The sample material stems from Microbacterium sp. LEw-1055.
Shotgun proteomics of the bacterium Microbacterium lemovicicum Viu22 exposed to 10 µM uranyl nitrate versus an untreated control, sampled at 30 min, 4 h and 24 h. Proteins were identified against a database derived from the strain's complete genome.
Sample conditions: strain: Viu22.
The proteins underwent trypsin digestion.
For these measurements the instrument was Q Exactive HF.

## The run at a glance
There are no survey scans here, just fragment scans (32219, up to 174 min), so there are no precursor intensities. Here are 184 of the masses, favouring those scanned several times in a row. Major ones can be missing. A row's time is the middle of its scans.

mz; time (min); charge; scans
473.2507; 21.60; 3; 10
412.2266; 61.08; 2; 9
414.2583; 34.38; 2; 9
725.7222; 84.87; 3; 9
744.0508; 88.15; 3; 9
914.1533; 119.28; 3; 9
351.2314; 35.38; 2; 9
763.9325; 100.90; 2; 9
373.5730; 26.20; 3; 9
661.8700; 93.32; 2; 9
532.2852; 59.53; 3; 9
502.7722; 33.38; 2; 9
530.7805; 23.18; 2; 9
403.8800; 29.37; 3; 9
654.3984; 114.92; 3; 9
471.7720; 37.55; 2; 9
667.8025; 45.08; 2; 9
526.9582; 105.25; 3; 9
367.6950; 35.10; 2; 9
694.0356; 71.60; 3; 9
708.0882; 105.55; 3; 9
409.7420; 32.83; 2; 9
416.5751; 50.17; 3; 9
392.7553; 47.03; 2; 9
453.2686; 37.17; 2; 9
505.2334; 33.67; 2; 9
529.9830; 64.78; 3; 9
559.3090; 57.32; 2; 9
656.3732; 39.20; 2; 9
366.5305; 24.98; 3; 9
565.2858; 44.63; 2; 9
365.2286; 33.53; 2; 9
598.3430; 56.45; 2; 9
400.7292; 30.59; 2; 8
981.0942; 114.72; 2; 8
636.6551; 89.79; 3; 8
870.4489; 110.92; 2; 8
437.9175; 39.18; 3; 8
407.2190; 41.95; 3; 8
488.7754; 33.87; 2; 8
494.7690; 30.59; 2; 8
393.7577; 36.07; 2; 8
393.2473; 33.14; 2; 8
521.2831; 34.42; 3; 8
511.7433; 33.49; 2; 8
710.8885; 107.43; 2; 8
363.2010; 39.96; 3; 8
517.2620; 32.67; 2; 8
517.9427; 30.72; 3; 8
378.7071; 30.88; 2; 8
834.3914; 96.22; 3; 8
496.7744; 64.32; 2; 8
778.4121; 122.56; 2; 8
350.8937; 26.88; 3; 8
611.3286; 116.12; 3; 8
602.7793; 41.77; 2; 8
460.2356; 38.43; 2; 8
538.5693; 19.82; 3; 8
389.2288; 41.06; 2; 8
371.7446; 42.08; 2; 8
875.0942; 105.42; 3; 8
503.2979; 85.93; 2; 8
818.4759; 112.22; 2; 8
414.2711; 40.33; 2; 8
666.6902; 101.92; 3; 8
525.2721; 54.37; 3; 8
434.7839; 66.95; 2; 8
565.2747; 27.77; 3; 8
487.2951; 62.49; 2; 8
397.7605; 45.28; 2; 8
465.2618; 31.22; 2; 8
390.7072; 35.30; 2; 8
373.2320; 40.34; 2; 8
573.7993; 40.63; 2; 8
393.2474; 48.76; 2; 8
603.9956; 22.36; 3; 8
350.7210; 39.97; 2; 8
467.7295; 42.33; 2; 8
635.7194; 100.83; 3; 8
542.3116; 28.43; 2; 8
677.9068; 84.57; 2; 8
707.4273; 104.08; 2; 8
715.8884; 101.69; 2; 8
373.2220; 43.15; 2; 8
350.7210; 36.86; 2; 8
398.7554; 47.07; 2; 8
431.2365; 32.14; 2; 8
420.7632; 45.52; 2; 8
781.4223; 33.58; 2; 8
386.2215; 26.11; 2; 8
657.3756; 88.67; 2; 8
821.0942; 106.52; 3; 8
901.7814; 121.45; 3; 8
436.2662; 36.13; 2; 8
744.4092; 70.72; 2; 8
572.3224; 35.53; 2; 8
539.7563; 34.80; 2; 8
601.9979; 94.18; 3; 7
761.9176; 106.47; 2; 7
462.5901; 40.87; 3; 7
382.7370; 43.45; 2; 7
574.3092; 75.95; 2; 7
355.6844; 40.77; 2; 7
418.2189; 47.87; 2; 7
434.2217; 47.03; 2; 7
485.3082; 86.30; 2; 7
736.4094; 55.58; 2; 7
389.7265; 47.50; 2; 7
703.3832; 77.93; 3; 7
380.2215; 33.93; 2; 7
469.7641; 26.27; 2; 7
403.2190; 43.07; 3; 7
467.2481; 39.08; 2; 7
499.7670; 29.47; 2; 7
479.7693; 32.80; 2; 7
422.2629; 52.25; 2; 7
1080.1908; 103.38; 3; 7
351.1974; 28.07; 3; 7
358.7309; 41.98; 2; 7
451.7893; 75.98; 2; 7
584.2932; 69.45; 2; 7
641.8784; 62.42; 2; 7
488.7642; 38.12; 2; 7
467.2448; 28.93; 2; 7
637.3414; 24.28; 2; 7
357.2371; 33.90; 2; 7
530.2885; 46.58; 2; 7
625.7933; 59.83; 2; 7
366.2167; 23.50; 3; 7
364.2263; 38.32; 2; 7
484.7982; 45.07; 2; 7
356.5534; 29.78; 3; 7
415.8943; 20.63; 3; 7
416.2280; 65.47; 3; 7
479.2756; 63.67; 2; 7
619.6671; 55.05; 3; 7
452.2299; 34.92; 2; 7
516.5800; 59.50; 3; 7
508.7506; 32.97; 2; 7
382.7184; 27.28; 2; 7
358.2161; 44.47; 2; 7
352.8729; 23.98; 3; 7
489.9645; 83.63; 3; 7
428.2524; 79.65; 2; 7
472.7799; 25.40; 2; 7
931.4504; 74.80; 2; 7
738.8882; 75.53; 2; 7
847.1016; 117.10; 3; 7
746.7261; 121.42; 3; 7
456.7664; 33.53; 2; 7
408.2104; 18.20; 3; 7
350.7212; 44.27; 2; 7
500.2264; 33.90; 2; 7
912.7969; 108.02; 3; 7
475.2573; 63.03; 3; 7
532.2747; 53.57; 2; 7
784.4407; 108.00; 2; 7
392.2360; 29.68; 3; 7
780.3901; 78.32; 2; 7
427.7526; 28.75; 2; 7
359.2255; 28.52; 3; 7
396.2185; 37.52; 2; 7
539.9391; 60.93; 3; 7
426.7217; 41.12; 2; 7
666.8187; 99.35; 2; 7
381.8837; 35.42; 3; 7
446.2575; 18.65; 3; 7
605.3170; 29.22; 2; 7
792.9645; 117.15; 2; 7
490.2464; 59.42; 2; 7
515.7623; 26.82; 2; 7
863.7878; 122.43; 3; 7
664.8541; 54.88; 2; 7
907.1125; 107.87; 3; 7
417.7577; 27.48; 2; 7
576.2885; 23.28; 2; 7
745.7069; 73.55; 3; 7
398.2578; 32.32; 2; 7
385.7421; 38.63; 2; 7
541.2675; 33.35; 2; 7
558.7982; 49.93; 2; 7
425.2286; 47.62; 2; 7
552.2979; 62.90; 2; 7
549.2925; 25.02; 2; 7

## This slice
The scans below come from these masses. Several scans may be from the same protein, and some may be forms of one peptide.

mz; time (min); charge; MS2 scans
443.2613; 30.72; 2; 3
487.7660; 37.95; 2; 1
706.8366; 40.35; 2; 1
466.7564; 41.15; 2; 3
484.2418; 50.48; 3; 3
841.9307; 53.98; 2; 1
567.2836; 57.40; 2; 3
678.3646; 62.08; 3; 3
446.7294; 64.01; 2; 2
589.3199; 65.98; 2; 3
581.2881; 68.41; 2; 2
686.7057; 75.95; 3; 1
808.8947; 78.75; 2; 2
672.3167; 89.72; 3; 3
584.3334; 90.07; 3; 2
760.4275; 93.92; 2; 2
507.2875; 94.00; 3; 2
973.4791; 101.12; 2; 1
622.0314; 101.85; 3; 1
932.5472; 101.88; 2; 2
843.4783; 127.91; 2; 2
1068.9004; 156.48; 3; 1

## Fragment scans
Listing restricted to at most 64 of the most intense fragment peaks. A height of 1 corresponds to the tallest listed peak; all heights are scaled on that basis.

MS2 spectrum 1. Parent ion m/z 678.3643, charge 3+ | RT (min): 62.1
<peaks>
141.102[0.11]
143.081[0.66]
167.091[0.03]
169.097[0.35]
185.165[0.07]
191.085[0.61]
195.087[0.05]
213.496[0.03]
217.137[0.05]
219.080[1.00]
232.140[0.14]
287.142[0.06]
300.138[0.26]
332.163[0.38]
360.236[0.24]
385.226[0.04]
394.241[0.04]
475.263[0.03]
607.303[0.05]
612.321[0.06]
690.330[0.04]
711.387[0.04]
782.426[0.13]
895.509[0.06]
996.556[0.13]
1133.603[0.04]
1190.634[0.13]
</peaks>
Leading candidate: SMIVPAMLGHTIAVHDGRK
Estimated probability: 0.99
Fragment matches: y(3)+ (360.236), y(4)+ (475.263), y(5)+ (612.321), y(6)+ (711.387), y(7)+ (782.426), y(8)+ (895.509), y(9)+ (996.556), y(10)+ (1133.603), y(11)+ (1190.634), b(2)+ (219.080), b(3)+ (332.163), a(2)+ (191.085), int(PA-CO) (141.102), int(GH-CO) (167.091), int(PA) (169.097), int(GH) (195.087), int(PAM) (300.138), int(PAMLGH) (607.303)

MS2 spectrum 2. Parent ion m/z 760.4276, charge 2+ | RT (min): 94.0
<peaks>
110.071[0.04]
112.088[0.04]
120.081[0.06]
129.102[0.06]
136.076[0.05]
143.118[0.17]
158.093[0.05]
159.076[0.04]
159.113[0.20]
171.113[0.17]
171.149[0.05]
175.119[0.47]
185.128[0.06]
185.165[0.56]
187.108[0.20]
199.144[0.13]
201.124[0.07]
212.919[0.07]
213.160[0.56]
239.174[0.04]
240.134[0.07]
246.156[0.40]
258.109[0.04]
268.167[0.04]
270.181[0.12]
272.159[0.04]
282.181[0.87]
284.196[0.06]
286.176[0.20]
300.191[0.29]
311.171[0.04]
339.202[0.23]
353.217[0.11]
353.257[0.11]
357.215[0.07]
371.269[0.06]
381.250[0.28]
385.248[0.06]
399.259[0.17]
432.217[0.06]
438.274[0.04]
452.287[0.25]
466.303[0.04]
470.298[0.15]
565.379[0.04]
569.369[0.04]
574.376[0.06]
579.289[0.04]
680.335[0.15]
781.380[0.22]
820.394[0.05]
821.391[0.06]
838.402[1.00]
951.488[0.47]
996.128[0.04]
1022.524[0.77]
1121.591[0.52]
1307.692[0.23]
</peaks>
Leading candidate: VLSVVALGTTFGEAR
Estimated probability: 0.99
Fragment matches: y(1)+ (175.119), y(2)+ (246.156), y(4)+ (432.217), y(5)+ (579.289), y(6)+ (680.335), y(7)+ (781.380), y(8)+ (838.402), y(9)+ (951.488), y(10)+ (1022.524), y(11)+ (1121.591), y(13)+ (1307.692), b(2)+ (213.160), b(3)+ (300.191), b(4)+ (399.259), b(6)+ (569.369), y(1)-NH3+ (158.093), y(8)-H2O+ (820.394), b(3)-H2O+ (282.181), b(4)-H2O+ (381.250), a(2)+ (185.165), int(VA-CO) (143.118), int(GT) (159.076), int(SV-CO) (159.113), int(VA) (171.113), int(VV-CO) (171.149), int(AL) (185.128), int(SV) (187.108), int(VV) (199.144), int(LS) (201.124), int(GEA) (258.109), int(SVV-H2O) (268.167), int(VVA) (270.181), int(LGT) (272.159), int(VAL) (284.196), int(SVV) (286.176), int(SVVA) (357.215), imm. R-NH3 (112.088), imm. F (120.081), y(8)-H2O+ M+1 (821.391)

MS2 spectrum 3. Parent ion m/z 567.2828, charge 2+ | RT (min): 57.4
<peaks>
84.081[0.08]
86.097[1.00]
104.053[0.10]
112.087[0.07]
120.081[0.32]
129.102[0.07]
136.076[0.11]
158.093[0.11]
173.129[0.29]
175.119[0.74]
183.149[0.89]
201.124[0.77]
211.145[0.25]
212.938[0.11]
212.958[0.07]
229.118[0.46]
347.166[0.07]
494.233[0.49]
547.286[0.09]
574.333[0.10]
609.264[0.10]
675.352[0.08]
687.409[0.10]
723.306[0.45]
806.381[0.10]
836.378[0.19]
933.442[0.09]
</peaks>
Leading candidate: LSPLNDGFDR
Estimated probability: 0.99
Fragment matches: y(1)+ (175.119), y(4)+ (494.233), y(5)+ (609.264), y(6)+ (723.306), y(7)+ (836.378), y(8)+ (933.442), b(2)+ (201.124), y(1)-NH3+ (158.093), a(2)+ (173.129), int(PL-CO) (183.149), int(PL) (211.145), imm. L/I (86.097), imm. R-NH3 (112.087), imm. F (120.081)

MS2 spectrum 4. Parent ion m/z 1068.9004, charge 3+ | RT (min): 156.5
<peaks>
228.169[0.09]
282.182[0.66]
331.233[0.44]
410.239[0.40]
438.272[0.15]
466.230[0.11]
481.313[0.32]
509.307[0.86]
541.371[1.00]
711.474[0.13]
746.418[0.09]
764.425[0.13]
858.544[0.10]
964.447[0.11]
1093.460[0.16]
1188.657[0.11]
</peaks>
Leading candidate: VGAPLAPGTPGPVDGADEVVAFAEEFGLPIAIK
Estimated probability: 0.60
Fragment matches: y(3)+ (331.233), y(5)+ (541.371), y(7)+ (711.474), y(8)+ (858.544), b(5)+ (438.272), b(6)+ (509.307), b(9)+ (764.425), b(9)-H2O+ (746.418), a(6)+ (481.313), int(APL) (282.182), int(PGPVD) (466.230)

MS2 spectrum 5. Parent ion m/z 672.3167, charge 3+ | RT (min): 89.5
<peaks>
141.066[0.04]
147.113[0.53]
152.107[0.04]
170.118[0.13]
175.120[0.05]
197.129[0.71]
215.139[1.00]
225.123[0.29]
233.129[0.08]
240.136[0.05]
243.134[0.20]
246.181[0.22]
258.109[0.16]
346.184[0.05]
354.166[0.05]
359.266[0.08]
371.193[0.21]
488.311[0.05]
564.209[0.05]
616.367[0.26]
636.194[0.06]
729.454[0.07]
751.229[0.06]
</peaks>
Leading candidate: no reliable match

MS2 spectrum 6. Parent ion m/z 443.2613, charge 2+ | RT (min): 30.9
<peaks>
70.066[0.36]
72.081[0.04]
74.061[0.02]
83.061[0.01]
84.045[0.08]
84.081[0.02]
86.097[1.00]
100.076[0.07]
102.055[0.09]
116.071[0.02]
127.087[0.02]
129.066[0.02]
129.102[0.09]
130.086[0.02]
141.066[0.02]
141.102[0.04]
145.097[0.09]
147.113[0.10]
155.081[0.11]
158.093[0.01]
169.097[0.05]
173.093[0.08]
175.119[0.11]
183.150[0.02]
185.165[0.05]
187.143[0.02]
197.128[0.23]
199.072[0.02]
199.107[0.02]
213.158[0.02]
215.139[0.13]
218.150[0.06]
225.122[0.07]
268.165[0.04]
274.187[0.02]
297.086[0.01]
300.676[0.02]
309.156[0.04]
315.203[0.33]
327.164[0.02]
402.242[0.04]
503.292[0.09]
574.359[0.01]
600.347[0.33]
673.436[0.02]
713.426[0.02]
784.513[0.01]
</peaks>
Leading candidate: ATLPTQVR
Estimated probability: 0.99
Fragment matches: y(1)+ (175.119), y(2)+ (274.187), y(3)+ (402.242), y(4)+ (503.292), y(5)+ (600.347), y(5)++ (300.676), y(6)+ (713.426), b(2)+ (173.093), y(1)-NH3+ (158.093), b(2)-H2O+ (155.081), b(3)-H2O+ (268.165), a(2)+ (145.097), int(TL-CO) (187.143), int(TL-H2O) (197.128), int(PT) (199.107), int(TL) (215.139), int(PTQ-H2O) (309.156), int(PTQ) (327.164), imm. P (70.066), imm. V (72.081), imm. T (74.061), imm. Q-NH3 (84.045), imm. L/I (86.097)

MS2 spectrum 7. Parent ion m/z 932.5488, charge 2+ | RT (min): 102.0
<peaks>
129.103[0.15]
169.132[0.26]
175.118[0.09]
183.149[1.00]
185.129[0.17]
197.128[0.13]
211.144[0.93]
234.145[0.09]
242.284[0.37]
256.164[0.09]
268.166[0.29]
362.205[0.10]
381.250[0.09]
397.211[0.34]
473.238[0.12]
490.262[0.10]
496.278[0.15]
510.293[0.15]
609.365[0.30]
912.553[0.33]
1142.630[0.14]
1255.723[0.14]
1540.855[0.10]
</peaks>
Leading candidate: LPIGEVITEPLLVQGASK
Estimated probability: 0.90
Fragment matches: y(2)+ (234.145), y(4)+ (362.205), y(5)+ (490.262), y(9)+ (912.553), y(11)+ (1142.630), y(12)+ (1255.723), y(15)+ (1540.855), b(2)+ (211.144), b(4)+ (381.250), b(5)+ (510.293), b(6)+ (609.365), y(1)-H2O+ (129.103), y(5)-NH3+ (473.238), a(2)+ (183.149), int(PIG) (268.166), int(PIGE) (397.211), int(PIGEV) (496.278)

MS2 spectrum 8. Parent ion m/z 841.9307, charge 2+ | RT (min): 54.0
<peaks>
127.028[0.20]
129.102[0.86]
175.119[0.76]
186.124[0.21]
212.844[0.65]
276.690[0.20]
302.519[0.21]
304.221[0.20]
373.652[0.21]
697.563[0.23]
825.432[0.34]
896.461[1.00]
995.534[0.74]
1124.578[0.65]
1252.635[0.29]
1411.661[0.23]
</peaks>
Leading candidate: KGSGTQEVATTMAFVR
Estimated probability: 0.90
Fragment matches: y(1)+ (175.119), y(7)+ (825.432), y(8)+ (896.461), y(9)+ (995.534), y(10)+ (1124.578), y(11)+ (1252.635), b(2)+ (186.124)

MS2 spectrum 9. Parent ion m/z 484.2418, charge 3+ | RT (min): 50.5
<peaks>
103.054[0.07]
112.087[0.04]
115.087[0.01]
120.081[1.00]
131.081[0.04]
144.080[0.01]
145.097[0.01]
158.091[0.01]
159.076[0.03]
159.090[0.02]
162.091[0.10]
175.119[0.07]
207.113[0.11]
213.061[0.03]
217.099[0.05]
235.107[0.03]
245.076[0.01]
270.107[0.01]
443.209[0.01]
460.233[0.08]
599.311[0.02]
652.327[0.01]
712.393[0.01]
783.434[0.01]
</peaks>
Leading candidate: FSATDEALRPMGR
Estimated probability: 0.90
Fragment matches: y(1)+ (175.119), y(4)+ (460.233), y(12)++ (652.327), b(2)+ (235.107), y(1)-NH3+ (158.091), y(4)-NH3+ (443.209), y(5)-NH3+ (599.311), y(6)-NH3+ (712.393), y(7)-NH3+ (783.434), b(2)-H2O+ (217.099), a(2)+ (207.113), int(SA-CO) (131.081), int(SA) (159.076), int(DE) (245.076), imm. R-NH3 (112.087), imm. F (120.081)

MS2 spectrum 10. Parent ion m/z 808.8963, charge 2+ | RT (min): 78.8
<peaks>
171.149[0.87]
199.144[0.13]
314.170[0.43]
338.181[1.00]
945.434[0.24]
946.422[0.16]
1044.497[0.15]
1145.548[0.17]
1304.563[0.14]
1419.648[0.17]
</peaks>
Leading candidate: VVDASTVSYLEDYR
Estimated probability: 0.90
Fragment matches: y(2)+ (338.181), y(7)+ (945.434), y(8)+ (1044.497), y(9)+ (1145.548), b(2)+ (199.144), b(3)+ (314.170), a(2)+ (171.149)

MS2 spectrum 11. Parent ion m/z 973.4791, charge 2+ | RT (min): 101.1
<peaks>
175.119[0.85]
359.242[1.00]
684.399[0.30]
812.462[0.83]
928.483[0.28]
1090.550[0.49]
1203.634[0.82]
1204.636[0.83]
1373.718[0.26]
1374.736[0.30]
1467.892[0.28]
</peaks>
Leading candidate: VGDDDAGILYDQPLDALR
Estimated probability: 0.90
Fragment matches: y(1)+ (175.119), y(3)+ (359.242), y(6)+ (684.399), y(7)+ (812.462), y(9)+ (1090.550), y(10)+ (1203.634), y(12)+ (1373.718), y(10)+ M+1 (1204.636)

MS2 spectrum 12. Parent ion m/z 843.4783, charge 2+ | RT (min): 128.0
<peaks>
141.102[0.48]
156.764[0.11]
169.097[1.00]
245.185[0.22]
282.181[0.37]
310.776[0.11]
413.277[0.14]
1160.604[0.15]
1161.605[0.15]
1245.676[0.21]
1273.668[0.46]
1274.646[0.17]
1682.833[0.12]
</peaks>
Leading candidate: SGIELFEREVIPALI
Estimated probability: 0.60
Fragment matches: y(2)+ (245.185), y(4)+ (413.277), b(10)+ (1160.604), b(11)+ (1273.668), a(11)+ (1245.676), int(IPA) (282.181), b(10)+ M+1 (1161.605)

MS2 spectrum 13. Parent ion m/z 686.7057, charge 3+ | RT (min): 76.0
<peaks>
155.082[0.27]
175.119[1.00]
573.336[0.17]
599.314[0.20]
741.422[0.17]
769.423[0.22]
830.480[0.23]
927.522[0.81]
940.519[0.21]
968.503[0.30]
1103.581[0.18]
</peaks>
Leading candidate: VLRDDGIQAYPGSIALVDR
Estimated probability: 0.90
Fragment matches: y(1)+ (175.119), y(5)+ (573.336), y(8)+ (830.480), y(9)+ (927.522), b(5)+ (599.314), b(7)+ (769.423), b(9)+ (968.503), a(7)+ (741.422), a(9)+ (940.519), int(PG) (155.082)

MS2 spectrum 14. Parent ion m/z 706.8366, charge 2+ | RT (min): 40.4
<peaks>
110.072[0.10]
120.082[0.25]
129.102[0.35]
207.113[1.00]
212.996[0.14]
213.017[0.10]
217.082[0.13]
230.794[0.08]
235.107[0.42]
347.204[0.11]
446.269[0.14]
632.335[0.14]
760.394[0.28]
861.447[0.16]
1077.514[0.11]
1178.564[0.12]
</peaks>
Leading candidate: SFTDTTQADVATR
Estimated probability: 0.99
Fragment matches: y(3)+ (347.204), y(4)+ (446.269), y(6)+ (632.335), y(7)+ (760.394), y(8)+ (861.447), y(10)+ (1077.514), y(11)+ (1178.564), b(2)+ (235.107), a(2)+ (207.113), int(TD) (217.082), imm. F (120.082)

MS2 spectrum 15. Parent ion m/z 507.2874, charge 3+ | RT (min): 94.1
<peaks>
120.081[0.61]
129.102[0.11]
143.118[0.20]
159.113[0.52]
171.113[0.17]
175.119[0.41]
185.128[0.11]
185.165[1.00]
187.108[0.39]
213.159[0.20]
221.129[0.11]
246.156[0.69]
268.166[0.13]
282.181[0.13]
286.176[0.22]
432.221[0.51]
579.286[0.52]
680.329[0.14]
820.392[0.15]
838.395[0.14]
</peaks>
Same neutral mass as scan 2, in a different charge state and at about the same time. The peaks in common include that scan's b(2)+, y(1)+, y(2)+, y(4)+, y(5)+, y(6)+ and y(8)+.
Leading candidate: VLSVVALGTTFGEAR
Estimated probability: 0.99
Fragment matches: y(1)+ (175.119), y(2)+ (246.156), y(4)+ (432.221), y(5)+ (579.286), y(6)+ (680.329), y(8)+ (838.395), b(2)+ (213.159), y(8)-H2O+ (820.392), b(3)-H2O+ (282.181), a(2)+ (185.165), int(VA-CO) (143.118), int(SV-CO) (159.113), int(VA) (171.113), int(AL) (185.128), int(SV) (187.108), int(SVV-H2O) (268.166), int(SVV) (286.176), imm. F (120.081)

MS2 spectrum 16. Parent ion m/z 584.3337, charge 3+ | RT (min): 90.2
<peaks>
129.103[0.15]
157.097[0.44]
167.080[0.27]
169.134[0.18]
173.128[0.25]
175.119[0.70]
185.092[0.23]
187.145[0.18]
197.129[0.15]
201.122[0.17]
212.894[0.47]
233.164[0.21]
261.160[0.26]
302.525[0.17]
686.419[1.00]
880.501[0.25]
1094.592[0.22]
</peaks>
Leading candidate: VPSIFLVDGHPLTSLR
Estimated probability: 0.90
Fragment matches: y(1)+ (175.119), y(6)+ (686.419), y(8)+ (880.501), y(10)+ (1094.592), b(2)+ (197.129), a(2)+ (169.134), int(PS-CO) (157.097), int(PS-H2O) (167.080), int(SI-CO) (173.128), int(PS) (185.092), int(SI) (201.122), int(IF-CO) (233.164), int(IF) (261.160)

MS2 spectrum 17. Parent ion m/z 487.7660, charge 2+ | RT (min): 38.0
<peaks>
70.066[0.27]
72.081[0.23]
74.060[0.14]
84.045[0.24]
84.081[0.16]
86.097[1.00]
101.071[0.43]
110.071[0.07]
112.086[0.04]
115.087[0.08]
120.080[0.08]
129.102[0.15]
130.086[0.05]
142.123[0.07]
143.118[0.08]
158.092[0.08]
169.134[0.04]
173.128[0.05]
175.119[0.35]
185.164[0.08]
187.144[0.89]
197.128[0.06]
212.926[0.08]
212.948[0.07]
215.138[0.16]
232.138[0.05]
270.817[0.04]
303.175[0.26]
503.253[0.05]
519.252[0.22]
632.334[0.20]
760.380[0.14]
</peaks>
Leading candidate: TLQLTDAGR
Estimated probability: 0.99
Fragment matches: y(1)+ (175.119), y(2)+ (232.138), y(3)+ (303.175), y(5)+ (519.252), y(6)+ (632.334), y(7)+ (760.380), b(2)+ (215.138), y(1)-NH3+ (158.092), b(2)-H2O+ (197.128), a(1)+ (74.060), a(2)+ (187.144), imm. Q-NH3 (84.045), imm. L/I (86.097), imm. Q (101.071), imm. R-NH3 (112.086)

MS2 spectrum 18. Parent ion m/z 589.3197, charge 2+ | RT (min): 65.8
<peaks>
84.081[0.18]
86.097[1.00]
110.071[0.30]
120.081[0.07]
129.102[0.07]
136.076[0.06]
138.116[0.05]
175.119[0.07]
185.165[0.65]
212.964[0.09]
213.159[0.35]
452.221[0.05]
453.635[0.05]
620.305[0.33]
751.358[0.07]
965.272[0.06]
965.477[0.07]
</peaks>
Leading candidate: VILTMPASMSK
Estimated probability: 0.90
Fragment matches: y(6)+ (620.305), y(9)+ (965.477), b(2)+ (213.159), y(1)-H2O+ (129.102), a(2)+ (185.165), imm. K-NH3 (84.081), imm. L/I (86.097)

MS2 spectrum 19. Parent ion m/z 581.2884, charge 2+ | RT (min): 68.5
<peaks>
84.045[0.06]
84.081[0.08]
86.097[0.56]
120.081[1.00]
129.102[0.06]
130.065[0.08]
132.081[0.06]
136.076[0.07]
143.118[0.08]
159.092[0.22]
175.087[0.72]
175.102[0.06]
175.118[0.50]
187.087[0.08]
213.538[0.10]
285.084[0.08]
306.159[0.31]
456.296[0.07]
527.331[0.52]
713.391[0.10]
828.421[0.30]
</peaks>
Leading candidate: FWDADAPAIR
Estimated probability: 0.99
Fragment matches: y(1)+ (175.118), y(4)+ (456.296), y(5)+ (527.331), y(7)+ (713.391), y(8)+ (828.421), a(2)+ (306.159), imm. L/I (86.097), imm. F (120.081), imm. W (159.092)

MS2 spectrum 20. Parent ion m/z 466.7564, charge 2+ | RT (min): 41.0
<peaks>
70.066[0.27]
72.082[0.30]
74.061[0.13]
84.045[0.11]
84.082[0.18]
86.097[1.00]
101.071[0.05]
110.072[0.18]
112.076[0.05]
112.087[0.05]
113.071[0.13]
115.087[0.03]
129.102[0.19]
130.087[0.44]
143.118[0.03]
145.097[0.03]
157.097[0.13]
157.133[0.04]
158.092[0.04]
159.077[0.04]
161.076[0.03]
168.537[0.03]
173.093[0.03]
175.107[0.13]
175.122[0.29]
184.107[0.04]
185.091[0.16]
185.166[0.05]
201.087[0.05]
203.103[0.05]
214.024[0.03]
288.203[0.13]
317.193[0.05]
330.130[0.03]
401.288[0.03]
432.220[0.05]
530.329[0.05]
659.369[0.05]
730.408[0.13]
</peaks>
Leading candidate: TTAEEILR
Estimated probability: 0.99
Fragment matches: y(1)+ (175.122), y(2)+ (288.203), y(3)+ (401.288), y(4)+ (530.329), y(5)+ (659.369), y(6)+ (730.408), b(2)+ (203.103), y(1)-NH3+ (158.092), b(2)-H2O+ (185.091), a(1)+ (74.061), a(2)+ (175.107), int(TA-CO) (145.097), int(TA) (173.093), int(AE) (201.087), int(AEE) (330.130), imm. E-H2O (84.045), imm. L/I (86.097), imm. R-NH3 (112.087)

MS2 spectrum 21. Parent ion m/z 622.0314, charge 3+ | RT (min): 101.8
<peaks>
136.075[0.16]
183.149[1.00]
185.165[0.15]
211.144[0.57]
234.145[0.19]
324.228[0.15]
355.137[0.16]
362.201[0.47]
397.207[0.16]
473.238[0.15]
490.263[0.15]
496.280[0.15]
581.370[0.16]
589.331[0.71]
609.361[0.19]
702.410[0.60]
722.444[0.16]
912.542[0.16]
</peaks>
The same neutral mass as scan 7, at another charge and at about the same time. The peaks in common include that scan's b(2)+, b(6)+, y(2)+, y(4)+, y(5)+ and y(9)+.
Leading candidate: LPIGEVITEPLLVQGASK
Estimated probability: 0.99
Fragment matches: y(2)+ (234.145), y(4)+ (362.201), y(5)+ (490.263), y(6)+ (589.331), y(7)+ (702.410), y(9)+ (912.542), b(2)+ (211.144), b(3)+ (324.228), b(6)+ (609.361), b(7)+ (722.444), y(5)-NH3+ (473.238), a(2)+ (183.149), a(6)+ (581.370), int(PIGE) (397.207), int(PIGEV) (496.280)

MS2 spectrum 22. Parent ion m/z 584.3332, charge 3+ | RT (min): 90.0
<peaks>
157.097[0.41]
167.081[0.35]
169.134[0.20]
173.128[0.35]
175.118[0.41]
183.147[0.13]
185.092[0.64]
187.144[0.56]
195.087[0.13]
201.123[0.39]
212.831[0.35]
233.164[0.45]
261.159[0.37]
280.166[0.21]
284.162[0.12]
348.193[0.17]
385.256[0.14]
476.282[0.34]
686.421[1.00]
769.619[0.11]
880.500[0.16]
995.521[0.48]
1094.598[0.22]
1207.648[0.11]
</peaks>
The same precursor as scan 16 and at about the same time. Recurring here: that scan's y(1)+, y(6)+, y(8)+ and y(10)+.
Leading candidate: VPSIFLVDGHPLTSLR
Estimated probability: 0.90
Fragment matches: y(1)+ (175.118), y(4)+ (476.282), y(6)+ (686.421), y(8)+ (880.500), y(9)+ (995.521), y(10)+ (1094.598), b(3)+ (284.162), a(2)+ (169.134), int(SIF) (348.193)

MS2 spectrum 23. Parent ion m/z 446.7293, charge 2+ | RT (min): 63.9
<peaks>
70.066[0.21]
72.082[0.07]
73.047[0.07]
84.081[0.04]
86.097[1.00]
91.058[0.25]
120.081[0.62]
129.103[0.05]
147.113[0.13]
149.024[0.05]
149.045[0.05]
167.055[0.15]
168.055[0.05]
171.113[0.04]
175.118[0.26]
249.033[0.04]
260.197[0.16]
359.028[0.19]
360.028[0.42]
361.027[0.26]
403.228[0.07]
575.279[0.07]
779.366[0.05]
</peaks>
Leading candidate: LGFGDLDR
Estimated probability: 0.99
Fragment matches: y(1)+ (175.118), y(3)+ (403.228), y(5)+ (575.279), y(7)+ (779.366), b(2)+ (171.113), imm. L/I (86.097), imm. F (120.081)

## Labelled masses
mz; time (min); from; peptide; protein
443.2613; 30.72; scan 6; ATLPTQVR; -
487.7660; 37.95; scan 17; TLQLTDAGR; -
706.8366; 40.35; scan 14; SFTDTTQADVATR; -
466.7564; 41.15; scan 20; TTAEEILR; Cysteine synthase (A0A147F5J4)
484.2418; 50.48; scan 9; FSATDEALRPMGR; -
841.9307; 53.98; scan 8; KGSGTQEVATTMAFVR; -
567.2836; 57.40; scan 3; LSPLNDGFDR; glgE
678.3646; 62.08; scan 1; SMIVPAMLGHTIAVHDGRK; -
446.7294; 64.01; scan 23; LGFGDLDR; -
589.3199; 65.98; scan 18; VILTMPASMSK; Cysteine synthase (A0A147F5J4)
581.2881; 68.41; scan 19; FWDADAPAIR; -
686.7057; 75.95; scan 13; VLRDDGIQAYPGSIALVDR; -
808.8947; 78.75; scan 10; VVDASTVSYLEDYR; -
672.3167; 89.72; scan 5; no label; -
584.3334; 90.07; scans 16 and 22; VPSIFLVDGHPLTSLR; -
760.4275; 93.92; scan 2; VLSVVALGTTFGEAR; -
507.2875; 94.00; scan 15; VLSVVALGTTFGEAR; -
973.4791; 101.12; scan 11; VGDDDAGILYDQPLDALR; -
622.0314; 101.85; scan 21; LPIGEVITEPLLVQGASK; -
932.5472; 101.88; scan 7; LPIGEVITEPLLVQGASK; -
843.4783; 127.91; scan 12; SGIELFEREVIPALI (uncertain); -
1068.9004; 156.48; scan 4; VGAPLAPGTPGPVDGADEVVAFAEEFGLPIAIK (uncertain); -

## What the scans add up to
- Scans 18 and 20: 2 peptides of Cysteine synthase (RSA3_12600, A0A147F5J4, Microbacterium testaceum). These scans cover residues 91-101 and 158-165 of its 312 residues.